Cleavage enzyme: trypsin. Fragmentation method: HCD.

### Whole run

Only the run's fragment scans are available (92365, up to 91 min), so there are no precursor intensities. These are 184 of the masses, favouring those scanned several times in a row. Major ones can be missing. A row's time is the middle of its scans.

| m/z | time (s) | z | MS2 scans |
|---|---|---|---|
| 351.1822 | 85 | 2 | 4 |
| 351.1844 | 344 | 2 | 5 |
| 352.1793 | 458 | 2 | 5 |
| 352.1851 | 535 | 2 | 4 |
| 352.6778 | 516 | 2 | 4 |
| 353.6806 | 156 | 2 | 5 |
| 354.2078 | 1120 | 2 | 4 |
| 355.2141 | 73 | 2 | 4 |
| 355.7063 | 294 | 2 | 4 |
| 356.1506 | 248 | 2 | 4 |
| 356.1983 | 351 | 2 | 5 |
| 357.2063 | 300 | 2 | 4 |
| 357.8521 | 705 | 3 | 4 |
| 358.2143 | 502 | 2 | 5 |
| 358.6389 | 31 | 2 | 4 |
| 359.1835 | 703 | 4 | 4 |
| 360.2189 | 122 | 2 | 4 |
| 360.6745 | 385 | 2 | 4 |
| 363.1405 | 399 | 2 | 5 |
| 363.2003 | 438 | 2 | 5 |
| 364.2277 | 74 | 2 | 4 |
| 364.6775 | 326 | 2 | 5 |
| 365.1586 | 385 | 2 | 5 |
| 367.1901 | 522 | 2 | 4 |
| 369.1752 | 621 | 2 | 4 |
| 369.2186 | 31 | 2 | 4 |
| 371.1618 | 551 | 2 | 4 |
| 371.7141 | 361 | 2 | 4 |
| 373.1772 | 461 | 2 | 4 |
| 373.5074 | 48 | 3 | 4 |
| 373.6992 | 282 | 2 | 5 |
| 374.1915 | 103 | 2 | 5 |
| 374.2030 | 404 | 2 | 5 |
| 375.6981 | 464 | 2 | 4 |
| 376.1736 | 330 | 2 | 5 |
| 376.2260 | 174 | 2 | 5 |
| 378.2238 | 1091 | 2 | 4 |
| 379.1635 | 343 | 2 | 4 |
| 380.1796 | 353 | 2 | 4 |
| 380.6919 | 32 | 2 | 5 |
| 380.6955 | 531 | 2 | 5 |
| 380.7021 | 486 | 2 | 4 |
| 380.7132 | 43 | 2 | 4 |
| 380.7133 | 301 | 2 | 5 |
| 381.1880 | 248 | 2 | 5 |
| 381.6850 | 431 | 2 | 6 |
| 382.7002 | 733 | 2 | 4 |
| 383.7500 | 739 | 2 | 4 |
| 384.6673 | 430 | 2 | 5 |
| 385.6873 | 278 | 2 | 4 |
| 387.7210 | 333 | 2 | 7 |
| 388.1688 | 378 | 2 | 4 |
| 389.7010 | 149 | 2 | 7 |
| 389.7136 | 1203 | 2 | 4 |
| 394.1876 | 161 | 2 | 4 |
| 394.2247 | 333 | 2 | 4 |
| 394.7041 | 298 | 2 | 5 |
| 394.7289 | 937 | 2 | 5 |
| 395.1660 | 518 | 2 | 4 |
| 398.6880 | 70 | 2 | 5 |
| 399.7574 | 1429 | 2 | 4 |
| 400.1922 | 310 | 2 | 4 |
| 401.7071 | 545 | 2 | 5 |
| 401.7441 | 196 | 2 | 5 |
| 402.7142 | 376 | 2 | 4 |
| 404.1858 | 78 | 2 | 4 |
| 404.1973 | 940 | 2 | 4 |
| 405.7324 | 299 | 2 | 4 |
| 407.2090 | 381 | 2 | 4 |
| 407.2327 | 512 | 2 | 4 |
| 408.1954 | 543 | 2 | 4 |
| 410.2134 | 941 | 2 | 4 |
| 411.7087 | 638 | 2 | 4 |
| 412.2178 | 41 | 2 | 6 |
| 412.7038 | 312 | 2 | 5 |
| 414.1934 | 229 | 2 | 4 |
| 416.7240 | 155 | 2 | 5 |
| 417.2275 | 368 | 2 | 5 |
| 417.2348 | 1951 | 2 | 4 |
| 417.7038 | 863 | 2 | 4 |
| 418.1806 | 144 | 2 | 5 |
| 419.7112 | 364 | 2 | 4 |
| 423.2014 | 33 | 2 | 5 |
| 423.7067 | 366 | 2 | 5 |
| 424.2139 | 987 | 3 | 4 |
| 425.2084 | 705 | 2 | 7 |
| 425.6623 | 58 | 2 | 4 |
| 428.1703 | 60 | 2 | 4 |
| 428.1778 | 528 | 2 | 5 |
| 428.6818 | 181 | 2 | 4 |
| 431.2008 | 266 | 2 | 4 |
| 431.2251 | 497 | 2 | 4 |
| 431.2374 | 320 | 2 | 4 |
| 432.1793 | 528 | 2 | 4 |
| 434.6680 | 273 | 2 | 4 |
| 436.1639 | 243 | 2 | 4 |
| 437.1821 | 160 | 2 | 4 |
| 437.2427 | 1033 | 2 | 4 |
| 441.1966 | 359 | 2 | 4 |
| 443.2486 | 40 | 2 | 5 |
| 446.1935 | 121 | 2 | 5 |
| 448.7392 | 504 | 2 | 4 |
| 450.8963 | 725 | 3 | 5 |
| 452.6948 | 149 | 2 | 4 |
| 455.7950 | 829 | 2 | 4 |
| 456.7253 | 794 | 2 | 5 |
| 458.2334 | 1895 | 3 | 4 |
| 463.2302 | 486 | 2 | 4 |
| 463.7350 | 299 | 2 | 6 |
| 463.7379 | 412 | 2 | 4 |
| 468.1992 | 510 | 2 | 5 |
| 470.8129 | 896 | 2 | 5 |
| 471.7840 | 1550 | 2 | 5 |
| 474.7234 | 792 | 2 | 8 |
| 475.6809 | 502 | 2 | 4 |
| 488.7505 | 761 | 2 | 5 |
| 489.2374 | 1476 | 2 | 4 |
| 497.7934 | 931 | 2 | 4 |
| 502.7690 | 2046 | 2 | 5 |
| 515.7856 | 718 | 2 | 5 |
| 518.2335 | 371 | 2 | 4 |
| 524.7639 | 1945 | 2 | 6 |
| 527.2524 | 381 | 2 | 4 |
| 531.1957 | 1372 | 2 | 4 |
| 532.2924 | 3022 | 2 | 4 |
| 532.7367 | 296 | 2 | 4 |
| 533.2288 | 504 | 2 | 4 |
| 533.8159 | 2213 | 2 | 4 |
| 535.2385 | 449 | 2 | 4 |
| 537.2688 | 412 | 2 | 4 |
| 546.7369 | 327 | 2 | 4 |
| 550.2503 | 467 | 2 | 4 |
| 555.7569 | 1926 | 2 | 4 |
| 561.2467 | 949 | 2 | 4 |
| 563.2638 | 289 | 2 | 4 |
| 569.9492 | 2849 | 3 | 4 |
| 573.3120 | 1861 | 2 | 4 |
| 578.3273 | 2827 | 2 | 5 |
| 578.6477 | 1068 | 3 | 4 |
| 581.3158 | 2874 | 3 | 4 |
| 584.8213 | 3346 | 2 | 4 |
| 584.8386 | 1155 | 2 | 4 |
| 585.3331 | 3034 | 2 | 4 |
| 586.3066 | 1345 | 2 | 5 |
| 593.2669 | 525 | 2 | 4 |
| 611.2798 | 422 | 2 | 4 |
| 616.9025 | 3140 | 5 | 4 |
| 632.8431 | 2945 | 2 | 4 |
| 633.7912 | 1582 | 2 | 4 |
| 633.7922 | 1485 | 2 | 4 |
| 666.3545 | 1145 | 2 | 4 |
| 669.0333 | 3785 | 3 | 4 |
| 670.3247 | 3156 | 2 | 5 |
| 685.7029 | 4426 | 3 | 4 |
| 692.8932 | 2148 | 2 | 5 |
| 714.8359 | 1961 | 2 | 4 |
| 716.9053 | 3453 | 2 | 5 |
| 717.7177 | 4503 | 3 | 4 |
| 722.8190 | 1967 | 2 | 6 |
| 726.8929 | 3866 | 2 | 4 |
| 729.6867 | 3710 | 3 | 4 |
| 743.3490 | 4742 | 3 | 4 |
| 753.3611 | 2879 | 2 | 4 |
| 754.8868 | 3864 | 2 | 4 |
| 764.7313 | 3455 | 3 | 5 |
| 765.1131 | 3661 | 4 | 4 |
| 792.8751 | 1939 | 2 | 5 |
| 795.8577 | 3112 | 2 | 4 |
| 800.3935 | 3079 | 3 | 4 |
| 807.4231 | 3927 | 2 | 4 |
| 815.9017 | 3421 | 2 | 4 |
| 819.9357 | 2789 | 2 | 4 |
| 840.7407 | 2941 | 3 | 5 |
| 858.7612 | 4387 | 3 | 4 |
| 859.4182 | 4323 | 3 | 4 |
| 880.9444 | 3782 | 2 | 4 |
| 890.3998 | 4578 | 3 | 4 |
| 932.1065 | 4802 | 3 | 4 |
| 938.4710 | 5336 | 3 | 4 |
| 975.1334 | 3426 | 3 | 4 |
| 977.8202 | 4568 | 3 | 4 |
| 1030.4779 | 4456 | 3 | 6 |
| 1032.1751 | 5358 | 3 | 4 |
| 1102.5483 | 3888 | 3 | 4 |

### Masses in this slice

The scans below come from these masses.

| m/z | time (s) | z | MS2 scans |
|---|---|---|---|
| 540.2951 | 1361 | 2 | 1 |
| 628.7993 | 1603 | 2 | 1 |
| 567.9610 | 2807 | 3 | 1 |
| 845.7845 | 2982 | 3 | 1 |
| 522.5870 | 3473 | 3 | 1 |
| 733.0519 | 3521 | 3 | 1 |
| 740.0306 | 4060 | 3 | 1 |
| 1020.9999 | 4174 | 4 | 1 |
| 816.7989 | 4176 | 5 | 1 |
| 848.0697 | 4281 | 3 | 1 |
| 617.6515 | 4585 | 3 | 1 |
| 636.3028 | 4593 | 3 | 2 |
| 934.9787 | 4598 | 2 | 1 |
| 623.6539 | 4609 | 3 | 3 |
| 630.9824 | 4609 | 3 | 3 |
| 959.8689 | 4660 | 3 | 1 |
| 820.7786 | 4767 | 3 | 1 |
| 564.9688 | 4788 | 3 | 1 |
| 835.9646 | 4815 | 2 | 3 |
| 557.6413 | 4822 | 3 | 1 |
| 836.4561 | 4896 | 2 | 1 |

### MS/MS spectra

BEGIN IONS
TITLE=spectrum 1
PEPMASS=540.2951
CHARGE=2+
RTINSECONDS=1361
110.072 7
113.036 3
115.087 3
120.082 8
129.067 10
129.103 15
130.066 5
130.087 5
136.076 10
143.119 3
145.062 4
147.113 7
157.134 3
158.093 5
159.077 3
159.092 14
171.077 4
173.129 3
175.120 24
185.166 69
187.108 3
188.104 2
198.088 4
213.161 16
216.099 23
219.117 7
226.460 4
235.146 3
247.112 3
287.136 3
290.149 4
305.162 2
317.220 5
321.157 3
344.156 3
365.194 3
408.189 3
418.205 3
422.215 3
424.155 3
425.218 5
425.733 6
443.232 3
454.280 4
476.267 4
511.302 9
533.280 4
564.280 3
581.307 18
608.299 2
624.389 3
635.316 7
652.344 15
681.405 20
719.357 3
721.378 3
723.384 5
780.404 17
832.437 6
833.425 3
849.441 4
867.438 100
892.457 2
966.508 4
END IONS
Leading candidate: LVSGAAGVSYR (confidence 99%)
Fragment assignments:
175.120	y_1 +R
425.218	y_3 +SY
581.307	y_5 +GV
652.344	y_6 +A
723.384	y_7 +A
780.404	y_8 +G
867.438	y_9 +S
966.508	y_10 +V
213.161	b_2 +LV
158.093	y_1-NH3
321.157	y_2-NH3
408.189	y_3-NH3
564.280	y_5-NH3
635.316	y_6-NH3
185.166	a_2
129.067	internal GA
145.062	internal SG
187.108	internal VS
198.088	internal SGA-H2O
216.099	internal SGA
287.136	internal SGAA
136.076	imm Y

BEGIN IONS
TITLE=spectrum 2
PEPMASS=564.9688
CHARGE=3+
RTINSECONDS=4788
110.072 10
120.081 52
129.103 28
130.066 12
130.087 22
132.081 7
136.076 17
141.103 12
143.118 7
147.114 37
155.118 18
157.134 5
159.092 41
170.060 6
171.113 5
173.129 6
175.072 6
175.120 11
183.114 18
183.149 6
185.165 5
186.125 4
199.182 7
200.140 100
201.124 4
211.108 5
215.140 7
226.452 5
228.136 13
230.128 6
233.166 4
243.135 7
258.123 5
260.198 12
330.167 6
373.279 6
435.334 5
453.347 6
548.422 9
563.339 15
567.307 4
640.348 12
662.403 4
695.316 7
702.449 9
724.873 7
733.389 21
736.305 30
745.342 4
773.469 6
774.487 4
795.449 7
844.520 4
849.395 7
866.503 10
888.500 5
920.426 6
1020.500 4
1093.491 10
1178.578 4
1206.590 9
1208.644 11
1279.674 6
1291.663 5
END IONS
Leading candidate: NIWANDLAASLELLK, carrying a sodium ion in place of a proton (+21.982 Da) at an undetermined site (confidence 90%)
Fragment assignments:
147.114	y_1 +K
260.198	y_2 +L
373.279	y_3 +L
702.449	y_6 +SLE
773.469	y_7 +A
844.520	y_8 +A
1208.644	y_11 +ND[+21.9819]L
1279.674	y_12 +A
640.348	y_12^2+
733.389	y_13^2+ +W
228.136	b_2 +NI
736.305	b_6
849.395	b_7 +L
920.426	b_8 +A
129.103	y_1-H2O
130.087	y_1-NH3
724.873	y_13-NH3^2+
211.108	b_2-NH3
200.140	a_2
173.129	internal SL-CO
183.114	internal SL-H2O
201.124	internal SL
215.140	internal LE-CO
230.128	internal WA-CO
243.135	internal LE
258.123	internal WA
330.167	internal SLE
159.092	imm W

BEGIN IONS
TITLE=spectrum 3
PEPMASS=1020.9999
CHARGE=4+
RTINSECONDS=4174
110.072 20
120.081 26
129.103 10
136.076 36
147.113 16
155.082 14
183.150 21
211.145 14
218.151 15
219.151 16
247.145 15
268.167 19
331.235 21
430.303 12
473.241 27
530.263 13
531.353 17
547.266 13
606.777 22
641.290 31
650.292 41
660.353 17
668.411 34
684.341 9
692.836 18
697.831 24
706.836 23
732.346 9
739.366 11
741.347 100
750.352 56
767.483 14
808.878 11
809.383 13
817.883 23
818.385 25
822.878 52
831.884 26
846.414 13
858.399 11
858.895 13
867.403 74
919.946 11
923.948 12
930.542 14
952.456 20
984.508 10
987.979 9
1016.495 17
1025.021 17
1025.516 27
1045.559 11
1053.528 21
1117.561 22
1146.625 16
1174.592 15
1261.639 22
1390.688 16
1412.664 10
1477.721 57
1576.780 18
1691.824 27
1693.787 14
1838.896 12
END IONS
Leading candidate: VFYHLGEHNDSLSYALGAGPLFDVSEDTDYVHTVLAK via the M+1 peak (confidence 99%)
Fragment assignments:
147.113	y_1 +K
218.151	y_2 +A
331.235	y_3 +L
430.303	y_4 +V
531.353	y_5 +T
668.411	y_6 +H
767.483	y_7 +V
930.542	y_8 +Y
1045.559	y_9 +D
1146.625	y_10 +T
1261.639	y_11 +D
1390.688	y_12 +E
1477.721	y_13 +S
739.366	y_13^2+
1576.780	y_14 +V
1691.824	y_15 +D
1838.896	y_16 +F
919.946	y_16^2+
1025.021	y_18^2+ +PL
1053.528	y_19^2+ +G
1117.561	y_21^2+ +GA
247.145	b_2 +VF
547.266	b_4 +YH
660.353	b_5 +L
846.414	b_7 +GE
606.777	b_10^2+ +HND
650.292	b_11^2+ +S
1412.664	b_12 +L
706.836	b_12^2+
750.352	b_13^2+ +S
831.884	b_14^2+ +Y
867.403	b_15^2+ +A
923.948	b_16^2+ +L
952.456	b_17^2+ +G
987.979	b_18^2+ +A
1016.495	b_19^2+ +G
129.103	y_1-H2O
641.290	b_11-H2O^2+
697.831	b_12-H2O^2+
741.347	b_13-H2O^2+
822.878	b_14-H2O^2+
858.399	b_15-H2O^2+
858.895	b_15-NH3^2+
219.151	a_2
155.082	internal GP
183.150	internal PL-CO
211.145	internal PL
268.167	internal GPL
473.241	internal PLFD
110.072	imm H
120.081	imm F
136.076	imm Y
1025.516	y_18^2+ 13C

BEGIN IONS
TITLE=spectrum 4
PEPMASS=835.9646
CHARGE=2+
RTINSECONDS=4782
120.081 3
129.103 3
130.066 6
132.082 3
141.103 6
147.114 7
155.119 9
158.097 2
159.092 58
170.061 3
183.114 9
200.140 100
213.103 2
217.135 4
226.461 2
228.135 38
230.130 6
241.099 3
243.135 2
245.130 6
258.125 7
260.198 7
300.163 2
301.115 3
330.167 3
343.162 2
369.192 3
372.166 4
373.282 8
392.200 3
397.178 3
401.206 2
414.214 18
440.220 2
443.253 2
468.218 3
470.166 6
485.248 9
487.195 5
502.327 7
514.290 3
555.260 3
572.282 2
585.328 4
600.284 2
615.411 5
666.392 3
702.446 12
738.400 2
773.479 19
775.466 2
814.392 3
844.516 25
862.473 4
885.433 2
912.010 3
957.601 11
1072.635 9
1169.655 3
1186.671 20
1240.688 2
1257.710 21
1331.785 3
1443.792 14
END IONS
Compared with scan 2, the neutral mass is about 21.97 Da lighter. The peaks in common include scan 2's b_2, y_1, y_2, y_3, y_6, y_7 and y_8. Shifted by that mass: that scan's y_11 to 1186.671, y_12 to 1257.710.
Leading candidate: NIWANDLAASLELLK (confidence 90%)
Fragment assignments:
147.114	y_1 +K
260.198	y_2 +L
373.282	y_3 +L
502.327	y_4 +E
615.411	y_5 +L
702.446	y_6 +S
773.479	y_7 +A
844.516	y_8 +A
957.601	y_9 +L
1072.635	y_10 +D
1186.671	y_11 +N
1257.710	y_12 +A
1443.792	y_13 +W
228.135	b_2 +NI
414.214	b_3 +W
485.248	b_4 +A
129.103	y_1-H2O
1169.655	y_11-NH3
585.328	y_11-NH3^2+
1240.688	y_12-NH3
200.140	a_2
230.130	internal WA-CO
243.135	internal LE
258.125	internal WA
301.115	internal AND
330.167	internal SLE
343.162	internal NDL
372.166	internal WAN
401.206	internal ASLE
443.253	internal SLEL
487.195	internal WAND
159.092	imm W

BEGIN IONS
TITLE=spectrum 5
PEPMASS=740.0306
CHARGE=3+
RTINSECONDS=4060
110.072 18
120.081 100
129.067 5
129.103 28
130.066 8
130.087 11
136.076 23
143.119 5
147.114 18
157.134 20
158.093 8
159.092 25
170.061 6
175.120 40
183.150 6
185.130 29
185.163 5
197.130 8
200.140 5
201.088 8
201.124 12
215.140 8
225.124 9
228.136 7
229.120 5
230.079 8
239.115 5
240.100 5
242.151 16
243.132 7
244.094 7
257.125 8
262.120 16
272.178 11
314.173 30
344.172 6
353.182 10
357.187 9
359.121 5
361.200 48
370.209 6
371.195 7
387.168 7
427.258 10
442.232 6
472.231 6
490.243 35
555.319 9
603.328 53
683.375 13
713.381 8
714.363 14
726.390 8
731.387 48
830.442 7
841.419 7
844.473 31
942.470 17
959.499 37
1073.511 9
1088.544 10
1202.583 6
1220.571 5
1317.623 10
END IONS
Leading candidate: LAELQQFADNEN[+0.9840]LQIEWR (confidence 99%)
Fragment assignments:
175.120	y_1 +R
361.200	y_2 +W
490.243	y_3 +E
603.328	y_4 +I
731.387	y_5 +Q
844.473	y_6 +L
959.499	y_7 +N[+0.9840]
1088.544	y_8 +E
1202.583	y_9 +N
1317.623	y_10 +D
185.130	b_2 +LA
314.173	b_3 +E
427.258	b_4 +L
555.319	b_5 +Q
683.375	b_6 +Q
830.442	b_7 +F
158.093	y_1-NH3
344.172	y_2-NH3
472.231	y_3-H2O
713.381	y_5-H2O
714.363	y_5-NH3
942.470	y_7-NH3
157.134	a_2
201.088	internal AE
201.124	internal N[+0.9840]L-CO
229.120	internal N[+0.9840]L
230.079	internal DN
242.151	internal LQ
244.094	internal NE
257.125	internal QQ
353.182	internal ELQ-H2O
359.121	internal DNE
370.209	internal LQQ
371.195	internal ELQ
442.232	internal AELQ
120.081	imm F
159.092	imm W

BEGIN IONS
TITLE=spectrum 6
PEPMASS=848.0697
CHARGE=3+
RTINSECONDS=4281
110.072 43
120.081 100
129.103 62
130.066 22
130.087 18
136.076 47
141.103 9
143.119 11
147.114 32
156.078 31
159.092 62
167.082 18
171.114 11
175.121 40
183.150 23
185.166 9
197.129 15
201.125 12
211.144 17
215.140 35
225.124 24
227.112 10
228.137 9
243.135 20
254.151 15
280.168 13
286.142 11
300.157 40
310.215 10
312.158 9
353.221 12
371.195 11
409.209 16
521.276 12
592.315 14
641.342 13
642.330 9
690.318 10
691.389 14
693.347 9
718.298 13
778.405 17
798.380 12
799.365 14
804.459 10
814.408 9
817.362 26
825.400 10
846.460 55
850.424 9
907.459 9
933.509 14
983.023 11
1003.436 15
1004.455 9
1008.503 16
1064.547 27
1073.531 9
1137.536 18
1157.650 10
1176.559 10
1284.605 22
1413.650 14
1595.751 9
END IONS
Leading candidate: EHGHAGEVWFGGNVMEIVASWTK via the M+1 peak (confidence 80%) / EHGHAGEVWFGGN[+0.9840]VMEIVASWTK (confidence 10%)
A deamidated peptide is hard to tell from a heavier isotope of the unmodified one.
Fragment assignments (best match):
147.114	y_1 +K
521.276	y_4 +SWT
592.315	y_5 +A
691.389	y_6 +V
804.459	y_7 +I
933.509	y_8 +E
1064.547	y_9 +M
718.298	b_7
817.362	b_8 +V
1003.436	b_9 +W
129.103	y_1-H2O
130.087	y_1-NH3
799.365	b_8-H2O
286.142	internal GEV
110.072	imm H
120.081	imm F
159.092	imm W

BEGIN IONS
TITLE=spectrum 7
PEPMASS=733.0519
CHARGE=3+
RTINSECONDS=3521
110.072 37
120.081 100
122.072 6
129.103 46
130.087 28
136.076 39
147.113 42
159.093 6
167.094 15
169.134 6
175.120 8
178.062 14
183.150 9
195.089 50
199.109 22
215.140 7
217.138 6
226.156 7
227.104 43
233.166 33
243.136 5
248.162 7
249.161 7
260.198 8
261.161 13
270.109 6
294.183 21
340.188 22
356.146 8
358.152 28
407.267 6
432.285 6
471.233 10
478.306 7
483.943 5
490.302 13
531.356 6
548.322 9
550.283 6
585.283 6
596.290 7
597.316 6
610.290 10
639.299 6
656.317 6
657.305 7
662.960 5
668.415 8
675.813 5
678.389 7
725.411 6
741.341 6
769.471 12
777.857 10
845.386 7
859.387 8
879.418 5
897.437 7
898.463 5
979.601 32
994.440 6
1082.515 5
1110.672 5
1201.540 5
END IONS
Leading candidate: KGEVALLTIAPEYAFGSSESK (confidence 50%)
Fragment assignments:
147.113	y_1 +K
741.341	y_7
1201.540	y_11
243.136	b_5^2+
129.103	y_1-H2O
130.087	y_1-NH3
199.109	b_4-NH3^2+
979.601	b_10-NH3
490.302	b_10-NH3^2+
120.081	imm F
136.076	imm Y

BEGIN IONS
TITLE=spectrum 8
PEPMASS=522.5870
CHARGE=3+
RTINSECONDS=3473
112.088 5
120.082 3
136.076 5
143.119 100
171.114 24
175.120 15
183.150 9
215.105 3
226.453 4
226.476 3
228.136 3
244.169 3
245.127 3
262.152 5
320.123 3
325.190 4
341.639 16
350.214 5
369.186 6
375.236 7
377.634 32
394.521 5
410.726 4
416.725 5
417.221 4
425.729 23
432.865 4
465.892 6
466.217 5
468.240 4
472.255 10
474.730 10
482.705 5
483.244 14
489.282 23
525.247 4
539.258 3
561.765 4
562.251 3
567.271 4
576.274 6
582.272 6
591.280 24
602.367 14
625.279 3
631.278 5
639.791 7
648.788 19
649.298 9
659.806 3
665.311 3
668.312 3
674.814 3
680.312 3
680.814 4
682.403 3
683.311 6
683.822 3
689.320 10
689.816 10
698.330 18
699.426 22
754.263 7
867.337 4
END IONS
Leading candidate: WMM[+15.9949]SSDLPLNSLR (confidence 70%) / WM[+15.9949]MSSDLPLNSLR (confidence 30%)
The fragments leave the site open.
Fragment assignments (best match):
175.120	y_1 +R
375.236	y_3 +SL
489.282	y_4 +N
602.367	y_5 +L
699.426	y_6 +P
350.214	y_6^2+
754.263	b_6
867.337	b_7 +L
472.255	y_4-NH3
682.403	y_6-NH3
112.088	imm R-NH3

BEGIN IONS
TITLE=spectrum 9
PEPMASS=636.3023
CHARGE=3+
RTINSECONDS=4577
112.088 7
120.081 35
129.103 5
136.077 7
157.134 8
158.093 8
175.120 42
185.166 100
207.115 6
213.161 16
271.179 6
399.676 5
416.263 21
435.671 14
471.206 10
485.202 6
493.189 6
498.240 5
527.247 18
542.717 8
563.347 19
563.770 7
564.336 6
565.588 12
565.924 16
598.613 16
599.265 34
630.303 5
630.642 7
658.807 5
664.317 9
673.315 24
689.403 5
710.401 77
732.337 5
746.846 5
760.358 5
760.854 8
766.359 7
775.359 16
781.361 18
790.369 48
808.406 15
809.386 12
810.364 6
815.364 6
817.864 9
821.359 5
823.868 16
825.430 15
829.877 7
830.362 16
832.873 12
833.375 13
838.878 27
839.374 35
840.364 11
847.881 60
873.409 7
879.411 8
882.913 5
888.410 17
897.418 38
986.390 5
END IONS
Leading candidate: IVDSFPGQSIDFFGALR plus a calcium ion in place of two protons (+37.947 Da), site not determined (confidence 90%)
Fragment assignments:
175.120	y_1 +R
416.263	y_4 +GAL
710.401	y_6 +FF
673.315	y_12^2+
746.846	y_13^2+ +F
790.369	y_14^2+ +S
527.247	y_14^3+
847.881	y_15^2+ +D
565.588	y_15^3+
897.418	y_16^2+ +V
598.613	y_16^3+
213.161	b_2 +IV
158.093	y_1-NH3
271.179	y_2-NH3
664.317	y_12-H2O^2+
781.361	y_14-H2O^2+
838.878	y_15-H2O^2+
839.374	y_15-NH3^2+
888.410	y_16-H2O^2+
185.166	a_2
630.303	p-H2O^3+
112.088	imm R-NH3
120.081	imm F
565.924	y_15^3+ 13C
630.642	p-H2O^3+ 13C

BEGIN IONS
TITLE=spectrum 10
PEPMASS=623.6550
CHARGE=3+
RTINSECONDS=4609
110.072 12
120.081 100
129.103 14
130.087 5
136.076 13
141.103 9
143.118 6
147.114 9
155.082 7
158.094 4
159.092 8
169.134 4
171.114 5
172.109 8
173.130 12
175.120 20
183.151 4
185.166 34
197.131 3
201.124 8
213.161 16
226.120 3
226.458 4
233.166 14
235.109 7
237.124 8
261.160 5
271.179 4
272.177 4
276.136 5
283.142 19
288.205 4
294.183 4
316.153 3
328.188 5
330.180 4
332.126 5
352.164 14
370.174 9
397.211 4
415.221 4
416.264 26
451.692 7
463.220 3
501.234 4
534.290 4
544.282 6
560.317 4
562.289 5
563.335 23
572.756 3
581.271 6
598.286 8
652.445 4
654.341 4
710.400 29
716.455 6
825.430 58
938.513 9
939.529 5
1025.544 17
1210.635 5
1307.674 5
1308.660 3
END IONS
Against scan 9, the neutral mass is about 37.94 Da lighter. The peaks in common include scan 9's b_2, y_1, y_4 and y_6. Shifted by that mass, divided by the ion's charge: scan 9's y_12^2+ to 654.341.
Leading candidate: IVDSFPGQSIDFFGALR (confidence 99%)
Fragment assignments:
175.120	y_1 +R
288.205	y_2 +L
416.264	y_4 +GA
563.335	y_5 +F
710.400	y_6 +F
825.430	y_7 +D
938.513	y_8 +I
1025.544	y_9 +S
1210.635	y_11 +GQ
1307.674	y_12 +P
654.341	y_12^2+
213.161	b_2 +IV
328.188	b_3 +D
415.221	b_4 +S
562.289	b_5 +F
158.094	y_1-NH3
271.179	y_2-NH3
397.211	b_4-H2O
544.282	b_5-H2O
185.166	a_2
155.082	internal PG
173.130	internal SI-CO
201.124	internal SI
235.109	internal SF
276.136	internal FGA
283.142	internal PGQ
316.153	internal SID
370.174	internal PGQS
463.220	internal SIDF
598.286	internal PGQSID
120.081	imm F

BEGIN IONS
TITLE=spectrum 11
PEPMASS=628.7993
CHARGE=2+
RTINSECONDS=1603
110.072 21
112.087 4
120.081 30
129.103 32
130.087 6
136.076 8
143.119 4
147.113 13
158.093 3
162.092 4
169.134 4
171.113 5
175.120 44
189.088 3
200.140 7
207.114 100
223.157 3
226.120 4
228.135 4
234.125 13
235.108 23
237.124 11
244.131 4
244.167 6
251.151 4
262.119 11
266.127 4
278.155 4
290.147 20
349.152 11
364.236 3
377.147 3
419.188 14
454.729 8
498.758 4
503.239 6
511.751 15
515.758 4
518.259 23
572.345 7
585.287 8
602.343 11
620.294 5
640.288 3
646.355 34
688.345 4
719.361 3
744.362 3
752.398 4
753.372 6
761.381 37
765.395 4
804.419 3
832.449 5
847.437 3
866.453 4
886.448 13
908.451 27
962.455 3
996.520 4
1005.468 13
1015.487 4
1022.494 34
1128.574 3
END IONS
Leading candidate: SFNFDKVEDR (confidence 99%)
Fragment assignments:
175.120	y_1 +R
290.147	y_2 +D
419.188	y_3 +E
518.259	y_4 +V
646.355	y_5 +K
761.381	y_6 +D
908.451	y_7 +F
454.729	y_7^2+
1022.494	y_8 +N
511.751	y_8^2+
585.287	y_9^2+ +F
235.108	b_2 +SF
349.152	b_3 +N
158.093	y_1-NH3
744.362	y_6-NH3
1005.468	y_8-NH3
503.239	y_8-NH3^2+
207.114	a_2
620.294	p-NH3^2+
234.125	internal FN-CO
244.131	internal DK
262.119	internal FN
377.147	internal NFD
112.087	imm R-NH3
120.081	imm F

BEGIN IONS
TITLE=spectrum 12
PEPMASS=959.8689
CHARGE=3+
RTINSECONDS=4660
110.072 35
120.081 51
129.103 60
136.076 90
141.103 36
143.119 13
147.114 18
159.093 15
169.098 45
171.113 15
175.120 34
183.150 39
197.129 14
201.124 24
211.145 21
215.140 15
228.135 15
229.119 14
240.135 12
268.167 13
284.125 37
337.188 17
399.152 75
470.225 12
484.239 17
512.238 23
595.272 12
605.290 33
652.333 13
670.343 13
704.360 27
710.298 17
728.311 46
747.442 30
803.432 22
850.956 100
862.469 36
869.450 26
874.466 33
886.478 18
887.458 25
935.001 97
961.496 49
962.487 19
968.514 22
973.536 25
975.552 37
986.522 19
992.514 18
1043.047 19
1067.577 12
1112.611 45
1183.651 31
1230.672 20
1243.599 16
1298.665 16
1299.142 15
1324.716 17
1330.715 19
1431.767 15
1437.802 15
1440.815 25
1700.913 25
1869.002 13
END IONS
Leading candidate: VEKPTLSNINLDIPIGSLVAVVGGTGEGK (confidence 90%)
Fragment assignments:
147.114	y_1 +K
605.290	y_7
704.360	y_8 +V
803.432	y_9 +V
874.466	y_10 +A
973.536	y_11 +V
1230.672	y_14 +GSL
1440.815	y_16 +PI
229.119	b_2 +VE
1324.716	b_12
1437.802	b_13 +I
129.103	y_1-H2O
201.124	a_2

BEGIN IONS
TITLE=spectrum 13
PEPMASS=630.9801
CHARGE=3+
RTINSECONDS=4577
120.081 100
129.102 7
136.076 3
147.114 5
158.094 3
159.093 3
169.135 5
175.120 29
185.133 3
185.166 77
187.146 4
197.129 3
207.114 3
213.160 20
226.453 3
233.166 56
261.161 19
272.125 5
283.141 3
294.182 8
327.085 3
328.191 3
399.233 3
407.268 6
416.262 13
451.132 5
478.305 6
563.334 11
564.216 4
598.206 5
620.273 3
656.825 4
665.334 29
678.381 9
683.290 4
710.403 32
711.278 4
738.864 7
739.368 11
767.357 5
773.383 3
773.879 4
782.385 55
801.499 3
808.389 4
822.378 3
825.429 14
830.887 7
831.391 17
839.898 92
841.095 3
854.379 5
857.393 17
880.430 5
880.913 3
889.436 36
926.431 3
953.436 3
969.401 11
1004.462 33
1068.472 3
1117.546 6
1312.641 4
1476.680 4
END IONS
Leading candidate: no peptide assigned

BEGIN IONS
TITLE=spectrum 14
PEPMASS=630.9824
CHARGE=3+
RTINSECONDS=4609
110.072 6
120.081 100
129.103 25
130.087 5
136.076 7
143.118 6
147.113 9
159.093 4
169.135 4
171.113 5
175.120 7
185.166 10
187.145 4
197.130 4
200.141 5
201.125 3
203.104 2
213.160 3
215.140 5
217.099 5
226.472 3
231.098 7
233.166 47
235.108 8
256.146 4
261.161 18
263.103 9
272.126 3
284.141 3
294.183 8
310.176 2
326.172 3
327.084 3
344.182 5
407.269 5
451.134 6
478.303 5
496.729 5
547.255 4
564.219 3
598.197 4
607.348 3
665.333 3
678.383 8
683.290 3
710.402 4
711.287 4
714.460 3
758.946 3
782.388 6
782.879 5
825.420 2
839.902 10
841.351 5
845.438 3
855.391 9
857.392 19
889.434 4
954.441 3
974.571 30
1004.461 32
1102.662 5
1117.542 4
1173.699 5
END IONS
Leading candidate: IVDSFPGQSIDFFGALR with a sodium ion in place of a proton (+21.982 Da) (unlocalised) (confidence 25%)
Fragment assignments:
175.120	y_1 +R
710.402	y_6
665.333	y_12^2+
782.388	y_14^2+ +SF
839.902	y_15^2+ +D
889.434	y_16^2+ +V
213.160	b_2 +IV
310.176	b_3-H2O
185.166	a_2
120.081	imm F

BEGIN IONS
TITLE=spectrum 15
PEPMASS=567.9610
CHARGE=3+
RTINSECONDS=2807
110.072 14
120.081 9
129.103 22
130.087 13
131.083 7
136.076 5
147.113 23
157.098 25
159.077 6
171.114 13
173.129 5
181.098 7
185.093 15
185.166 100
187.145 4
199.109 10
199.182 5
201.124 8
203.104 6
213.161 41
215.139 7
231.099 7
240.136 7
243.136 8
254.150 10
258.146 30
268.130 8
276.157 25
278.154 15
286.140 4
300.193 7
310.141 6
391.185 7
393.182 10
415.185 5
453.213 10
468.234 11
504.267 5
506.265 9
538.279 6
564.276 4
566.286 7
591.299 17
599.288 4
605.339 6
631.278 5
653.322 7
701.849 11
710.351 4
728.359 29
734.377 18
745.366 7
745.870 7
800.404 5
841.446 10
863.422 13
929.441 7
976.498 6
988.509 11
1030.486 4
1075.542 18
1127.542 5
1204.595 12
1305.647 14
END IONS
Leading candidate: VLSPTESFIHSLDEK (confidence 99%)
Fragment assignments:
147.113	y_1 +K
276.157	y_2 +E
391.185	y_3 +D
504.267	y_4 +L
591.299	y_5 +S
728.359	y_6 +H
841.446	y_7 +I
988.509	y_8 +F
1075.542	y_9 +S
538.279	y_9^2+
1204.595	y_10 +E
1305.647	y_11 +T
653.322	y_11^2+
701.849	y_12^2+ +P
468.234	y_12^3+
745.366	y_13^2+ +S
213.161	b_2 +VL
300.193	b_3 +S
129.103	y_1-H2O
130.087	y_1-NH3
258.146	y_2-H2O
710.351	y_6-H2O
185.166	a_2
157.098	internal SP-CO
171.114	internal PT-CO
173.129	internal LS-CO
181.098	internal PT-H2O
185.093	internal SP
199.109	internal PT
201.124	internal LS
203.104	internal TE-CO
231.099	internal TE
268.130	internal SPT-H2O
286.140	internal SPT
415.185	internal SPTE
453.213	internal HSLD
110.072	imm H
120.081	imm F
745.870	y_13^2+ 13C
Probable second peptide in the scan: GTLEEVIDMK, 2+, precursor 567.79. Ions: b_2 159.077, y_2 278.154, y_3 393.182, y_4 506.265, y_5 605.339, y_6 734.377, y_7 863.422

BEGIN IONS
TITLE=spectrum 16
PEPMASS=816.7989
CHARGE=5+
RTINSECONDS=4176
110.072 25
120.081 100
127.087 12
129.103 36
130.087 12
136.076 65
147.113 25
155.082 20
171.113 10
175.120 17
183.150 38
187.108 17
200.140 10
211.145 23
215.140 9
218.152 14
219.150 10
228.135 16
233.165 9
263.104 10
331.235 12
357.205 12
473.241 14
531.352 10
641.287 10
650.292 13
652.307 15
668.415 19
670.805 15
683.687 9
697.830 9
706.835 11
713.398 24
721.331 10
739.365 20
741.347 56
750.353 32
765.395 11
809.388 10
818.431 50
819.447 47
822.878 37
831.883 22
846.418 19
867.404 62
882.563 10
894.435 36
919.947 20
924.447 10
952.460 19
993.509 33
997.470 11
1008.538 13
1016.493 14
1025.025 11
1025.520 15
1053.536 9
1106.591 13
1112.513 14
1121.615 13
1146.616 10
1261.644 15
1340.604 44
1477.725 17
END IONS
Leading candidate: VFYHLGEHNDSLSYALGAGPLFDVSEDTDYVHTVLAK (confidence 99%)
Fragment assignments:
147.113	y_1 +K
218.152	y_2 +A
331.235	y_3 +L
531.352	y_5 +TV
668.415	y_6 +H
1146.616	y_10
1261.644	y_11 +D
1477.725	y_13 +SE
739.365	y_13^2+
919.947	y_16^2+ +FDV
1025.025	y_18^2+ +PL
683.687	y_18^3+
1053.536	y_19^2+ +G
846.418	b_7
650.292	b_11^2+
706.835	b_12^2+ +L
750.353	b_13^2+ +S
831.883	b_14^2+ +Y
867.404	b_15^2+ +A
952.460	b_17^2+ +LG
1016.493	b_19^2+ +AG
129.103	y_1-H2O
130.087	y_1-NH3
200.140	y_2-H2O
641.287	b_11-H2O^2+
697.830	b_12-H2O^2+
741.347	b_13-H2O^2+
822.878	b_14-H2O^2+
219.150	a_2
127.087	internal GP-CO
155.082	internal GP
171.113	internal LG
183.150	internal PL-CO
187.108	internal VS
211.145	internal PL
263.104	internal FD
473.241	internal PLFD
110.072	imm H
120.081	imm F
136.076	imm Y
1025.520	y_18^2+ 13C

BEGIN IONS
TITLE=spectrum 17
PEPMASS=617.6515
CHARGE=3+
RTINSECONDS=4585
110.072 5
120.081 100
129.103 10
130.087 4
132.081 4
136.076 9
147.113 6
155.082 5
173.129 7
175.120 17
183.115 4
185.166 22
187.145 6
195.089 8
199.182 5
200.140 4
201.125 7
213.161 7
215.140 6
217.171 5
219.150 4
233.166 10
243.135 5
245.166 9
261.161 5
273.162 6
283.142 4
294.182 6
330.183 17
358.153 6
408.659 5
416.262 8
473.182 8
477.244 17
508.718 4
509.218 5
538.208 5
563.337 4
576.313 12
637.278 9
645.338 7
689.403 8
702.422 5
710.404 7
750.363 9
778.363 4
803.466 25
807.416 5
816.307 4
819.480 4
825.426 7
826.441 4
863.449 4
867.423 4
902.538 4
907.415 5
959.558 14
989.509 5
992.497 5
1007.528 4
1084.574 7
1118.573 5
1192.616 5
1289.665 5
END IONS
Relative to scan 10, the neutral mass is about 18.01 Da lighter. The peaks in common include that scan's b_2, y_1, y_4, y_5, y_6 and y_7. Moved by the same mass, divided by the ion's charge: scan 10's y_9 to 1007.528, y_11 to 1192.616, y_12 to 1289.665, y_12^2+ to 645.338.
Leading candidate: IVDSFPGQS[-18.0106]IDFFGALR (confidence 65%) / IVDSFPGQSID[-18.0106]FFGALR (confidence 25%)
The fragments leave the site open.
Fragment assignments (best match):
175.120	y_1 +R
416.262	y_4 +GAL
563.337	y_5 +F
710.404	y_6 +F
825.426	y_7 +D
1007.528	y_9 +S[-18.0106]I
1192.616	y_11 +GQ
1289.665	y_12 +P
645.338	y_12^2+
213.161	b_2 +IV
807.416	y_7-H2O
989.509	y_9-H2O
1118.573	y_10-NH3
185.166	a_2
283.142	internal PGQ
120.081	imm F

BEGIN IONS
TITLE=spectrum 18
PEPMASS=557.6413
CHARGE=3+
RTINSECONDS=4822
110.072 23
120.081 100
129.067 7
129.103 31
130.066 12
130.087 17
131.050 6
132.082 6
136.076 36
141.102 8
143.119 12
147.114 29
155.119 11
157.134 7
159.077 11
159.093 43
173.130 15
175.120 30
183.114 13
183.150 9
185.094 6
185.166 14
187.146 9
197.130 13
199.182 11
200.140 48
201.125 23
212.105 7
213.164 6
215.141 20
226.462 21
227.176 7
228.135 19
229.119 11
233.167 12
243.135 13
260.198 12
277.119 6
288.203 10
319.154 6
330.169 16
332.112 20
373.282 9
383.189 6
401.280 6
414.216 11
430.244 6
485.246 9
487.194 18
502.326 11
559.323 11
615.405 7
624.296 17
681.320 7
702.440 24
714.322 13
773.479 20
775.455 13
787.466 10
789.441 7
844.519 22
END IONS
Same neutral mass as scan 4, in a different charge state. Shared peaks include that scan's y_1, y_2, y_3, y_4, y_5, y_6, y_7 and y_8.
Leading candidate: NIWANDLAASLELLK (confidence 99%)
Fragment assignments:
147.114	y_1 +K
260.198	y_2 +L
373.282	y_3 +L
187.146	y_3^2+
502.326	y_4 +E
615.405	y_5 +L
702.440	y_6 +S
773.479	y_7 +A
844.519	y_8 +A
228.135	b_2 +NI
414.216	b_3 +W
485.246	b_4 +A
714.322	b_6 +ND
129.103	y_1-H2O
130.087	y_1-NH3
200.140	a_2
330.169	internal SLE
487.194	internal WAND
159.093	imm W

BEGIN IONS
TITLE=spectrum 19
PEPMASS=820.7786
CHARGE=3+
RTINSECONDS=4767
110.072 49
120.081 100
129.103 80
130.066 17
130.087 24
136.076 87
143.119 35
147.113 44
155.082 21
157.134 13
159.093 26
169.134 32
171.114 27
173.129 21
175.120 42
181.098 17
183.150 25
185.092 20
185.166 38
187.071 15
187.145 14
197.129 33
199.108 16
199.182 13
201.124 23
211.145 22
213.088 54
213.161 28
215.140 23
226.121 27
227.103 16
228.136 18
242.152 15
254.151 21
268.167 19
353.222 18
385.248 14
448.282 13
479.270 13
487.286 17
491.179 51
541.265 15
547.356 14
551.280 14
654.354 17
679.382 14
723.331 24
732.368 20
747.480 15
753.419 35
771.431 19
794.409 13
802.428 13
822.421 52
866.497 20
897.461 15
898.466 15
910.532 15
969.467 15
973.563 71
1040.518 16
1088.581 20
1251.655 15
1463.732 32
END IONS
Leading candidate: VLLDTAGTIIPDYDPETVVSLTK (confidence 90%)
Fragment assignments:
147.113	y_1 +K
448.282	y_4 +SLT
547.356	y_5 +V
973.563	y_9
487.286	y_9^2+
1088.581	y_10 +D
1251.655	y_11 +Y
1463.732	y_13 +PD
732.368	y_13^2+
213.161	b_2 +VL
771.431	b_8
129.103	y_1-H2O
130.087	y_1-NH3
753.419	b_8-H2O
866.497	b_9-H2O
185.166	a_2
385.248	internal GTII
491.179	internal PDYD
136.076	imm Y

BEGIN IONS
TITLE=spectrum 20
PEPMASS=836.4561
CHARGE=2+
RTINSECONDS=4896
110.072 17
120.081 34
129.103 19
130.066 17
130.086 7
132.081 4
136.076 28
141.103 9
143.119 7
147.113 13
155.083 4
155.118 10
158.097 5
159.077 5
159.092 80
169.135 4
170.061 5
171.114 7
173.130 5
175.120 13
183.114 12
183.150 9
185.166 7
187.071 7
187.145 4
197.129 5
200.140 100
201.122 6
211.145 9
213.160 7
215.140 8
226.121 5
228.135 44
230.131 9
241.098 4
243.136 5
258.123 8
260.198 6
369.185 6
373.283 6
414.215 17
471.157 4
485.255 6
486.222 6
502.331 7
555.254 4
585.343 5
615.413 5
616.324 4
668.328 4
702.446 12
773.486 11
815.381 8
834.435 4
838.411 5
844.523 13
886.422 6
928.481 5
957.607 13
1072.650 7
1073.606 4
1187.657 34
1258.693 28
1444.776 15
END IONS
Relative to scan 4, this peptide measures about 0.98 Da heavier. Recurring here: that scan's y_2, y_3, y_4, y_5, y_6, y_7, y_8 and y_9. Moved by the same mass: scan 4's y_11 to 1187.657, y_12 to 1258.693, y_13 to 1444.776.
Leading candidate: NIWAN[+0.9840]DLAASLELLK (confidence 85%)
Fragment assignments:
147.113	y_1 +K
260.198	y_2 +L
373.283	y_3 +L
502.331	y_4 +E
615.413	y_5 +L
702.446	y_6 +S
773.486	y_7 +A
844.523	y_8 +A
957.607	y_9 +L
1187.657	y_11 +N[+0.9840]D
1258.693	y_12 +A
1444.776	y_13 +W
228.135	b_2 +NI
414.215	b_3 +W
485.255	b_4 +A
129.103	y_1-H2O
130.086	y_1-NH3
200.140	a_2
159.077	internal AS
173.130	internal SL-CO
183.114	internal SL-H2O
187.071	internal AN[+0.9840]
201.122	internal SL
215.140	internal LE-CO
230.131	internal WA-CO
243.136	internal LE
258.123	internal WA
159.092	imm W

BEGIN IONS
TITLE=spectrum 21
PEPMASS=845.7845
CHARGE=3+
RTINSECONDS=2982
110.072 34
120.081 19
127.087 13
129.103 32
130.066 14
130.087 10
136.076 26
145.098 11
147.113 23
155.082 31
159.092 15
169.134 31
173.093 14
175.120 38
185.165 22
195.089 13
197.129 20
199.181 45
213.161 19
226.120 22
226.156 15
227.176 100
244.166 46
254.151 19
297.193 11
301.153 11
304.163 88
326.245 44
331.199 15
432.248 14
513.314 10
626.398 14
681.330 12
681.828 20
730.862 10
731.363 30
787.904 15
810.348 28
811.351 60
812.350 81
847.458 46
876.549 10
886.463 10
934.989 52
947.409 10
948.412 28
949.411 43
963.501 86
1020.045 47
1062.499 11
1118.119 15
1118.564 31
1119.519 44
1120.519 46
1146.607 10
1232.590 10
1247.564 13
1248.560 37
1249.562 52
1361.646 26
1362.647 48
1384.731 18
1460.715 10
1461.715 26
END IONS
Leading candidate: ATAGPVLGPPWQRPENGYLVTSPK (confidence 90%)
Fragment assignments:
147.113	y_1 +K
244.166	y_2 +P
331.199	y_3 +S
432.248	y_4 +T
886.463	y_15^2+
934.989	y_16^2+ +P
963.501	y_17^2+ +G
1020.045	y_18^2+ +L
173.093	b_2 +AT
301.153	b_4 +AG
1146.607	b_22^2+
129.103	y_1-H2O
130.087	y_1-NH3
226.156	y_2-H2O
847.458	y_8-NH3
155.082	b_2-H2O
226.120	b_3-H2O
145.098	a_2
254.151	internal GPV
136.076	imm Y
159.092	imm W

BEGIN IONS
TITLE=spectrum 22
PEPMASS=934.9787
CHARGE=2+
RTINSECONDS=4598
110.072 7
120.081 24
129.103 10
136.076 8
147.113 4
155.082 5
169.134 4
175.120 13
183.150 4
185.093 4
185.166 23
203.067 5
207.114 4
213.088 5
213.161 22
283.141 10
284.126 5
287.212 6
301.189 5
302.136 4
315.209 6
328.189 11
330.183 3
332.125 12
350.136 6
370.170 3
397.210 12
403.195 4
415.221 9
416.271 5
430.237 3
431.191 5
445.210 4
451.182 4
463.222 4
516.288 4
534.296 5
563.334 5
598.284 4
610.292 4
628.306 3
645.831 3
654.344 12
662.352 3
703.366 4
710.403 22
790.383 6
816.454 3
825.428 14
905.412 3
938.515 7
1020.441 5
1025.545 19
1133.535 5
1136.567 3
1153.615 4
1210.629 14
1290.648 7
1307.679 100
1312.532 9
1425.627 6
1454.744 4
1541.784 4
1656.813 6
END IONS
Same neutral mass as scan 10, at another charge and at about the same time. The peaks in common include that scan's y_5, y_6, y_7, y_8, y_9, y_11, y_12 and y_12^2+.
Leading candidate: IVDSFPGQSIDFFGALR (confidence 99%)
Fragment assignments:
175.120	y_1 +R
563.334	y_5
710.403	y_6 +F
825.428	y_7 +D
938.515	y_8 +I
1025.545	y_9 +S
1153.615	y_10 +Q
1210.629	y_11 +G
1307.679	y_12 +P
654.344	y_12^2+
1454.744	y_13 +F
1541.784	y_14 +S
1656.813	y_15 +D
213.161	b_2 +IV
328.189	b_3 +D
415.221	b_4 +S
1290.648	y_12-NH3
645.831	y_12-NH3^2+
397.210	b_4-H2O
185.166	a_2
155.082	internal PG
203.067	internal DS
283.141	internal PGQ
284.126	internal VDS-H2O
302.136	internal VDS
332.125	internal DSF-H2O
350.136	internal DSF
463.222	internal SIDF
598.284	internal PGQSID
120.081	imm F

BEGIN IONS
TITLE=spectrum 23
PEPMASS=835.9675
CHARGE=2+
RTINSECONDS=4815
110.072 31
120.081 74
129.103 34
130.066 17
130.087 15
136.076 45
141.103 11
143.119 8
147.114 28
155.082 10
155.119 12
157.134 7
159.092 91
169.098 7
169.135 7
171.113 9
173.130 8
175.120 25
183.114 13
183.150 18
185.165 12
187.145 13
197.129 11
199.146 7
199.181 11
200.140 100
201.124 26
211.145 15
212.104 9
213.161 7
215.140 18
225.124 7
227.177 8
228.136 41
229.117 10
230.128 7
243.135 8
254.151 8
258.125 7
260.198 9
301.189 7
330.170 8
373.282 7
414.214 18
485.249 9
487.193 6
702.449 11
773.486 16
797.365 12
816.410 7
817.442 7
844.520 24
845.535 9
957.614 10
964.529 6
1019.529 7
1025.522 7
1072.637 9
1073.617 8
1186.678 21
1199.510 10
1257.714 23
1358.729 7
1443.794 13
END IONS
The same precursor as scan 4. The peaks in common include that scan's y_6, y_7, y_8, y_9, y_10, y_11, y_12 and y_13.
Leading candidate: NIWANDLAASLELLK (confidence 90%)
Fragment assignments:
147.114	y_1 +K
260.198	y_2 +L
373.282	y_3 +L
702.449	y_6 +SLE
773.486	y_7 +A
844.520	y_8 +A
957.614	y_9 +L
1072.637	y_10 +D
1186.678	y_11 +N
1257.714	y_12 +A
1443.794	y_13 +W
228.136	b_2 +NI
414.214	b_3 +W
485.249	b_4 +A
129.103	y_1-H2O
130.087	y_1-NH3
200.140	a_2
173.130	internal SL-CO
183.114	internal SL-H2O
199.181	internal LL-CO
201.124	internal SL
215.140	internal LE-CO
225.124	internal LE-H2O
227.177	internal LL
243.135	internal LE
258.125	internal WA
330.170	internal SLE
487.193	internal WAND
159.092	imm W

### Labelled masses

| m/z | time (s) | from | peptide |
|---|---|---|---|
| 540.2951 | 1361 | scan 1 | LVSGAAGVSYR |
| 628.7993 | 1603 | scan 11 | SFNFDKVEDR |
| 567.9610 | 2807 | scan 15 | VLSPTESFIHSLDEK |
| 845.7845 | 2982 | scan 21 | ATAGPVLGPPWQRPENGYLVTSPK |
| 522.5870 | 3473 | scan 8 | WMM[+15.9949]SSDLPLNSLR (site uncertain) |
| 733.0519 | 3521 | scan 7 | KGEVALLTIAPEYAFGSSESK (uncertain) |
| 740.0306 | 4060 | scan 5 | LAELQQFADNEN[+0.9840]LQIEWR |
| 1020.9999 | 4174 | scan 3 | VFYHLGEHNDSLSYALGAGPLFDVSEDTDYVHTVLAK via the M+1 peak |
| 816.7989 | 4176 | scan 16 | VFYHLGEHNDSLSYALGAGPLFDVSEDTDYVHTVLAK |
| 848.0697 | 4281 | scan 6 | EHGHAGEVWFGGNVMEIVASWTK via the M+1 peak (uncertain) |
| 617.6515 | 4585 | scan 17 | IVDSFPGQS[-18.0106]IDFFGALR (site uncertain) |
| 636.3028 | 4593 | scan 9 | IVDSFPGQSIDFFGALR and a calcium ion in place of two protons (+37.947 Da), position not fixed by the fragments |
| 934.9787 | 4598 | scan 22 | IVDSFPGQSIDFFGALR |
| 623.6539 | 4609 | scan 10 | IVDSFPGQSIDFFGALR |
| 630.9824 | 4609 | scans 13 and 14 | IVDSFPGQSIDFFGALR + a sodium ion in place of a proton (+21.982 Da) (site open) (only a guess) |
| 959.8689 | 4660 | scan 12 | VEKPTLSNINLDIPIGSLVAVVGGTGEGK |
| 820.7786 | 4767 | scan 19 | VLLDTAGTIIPDYDPETVVSLTK |
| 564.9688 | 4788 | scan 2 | NIWANDLAASLELLK + a sodium ion in place of a proton (+21.982 Da) (site open) |
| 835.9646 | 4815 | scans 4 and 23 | NIWANDLAASLELLK |
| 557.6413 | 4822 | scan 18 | NIWANDLAASLELLK |
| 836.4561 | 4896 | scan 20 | NIWAN[+0.9840]DLAASLELLK |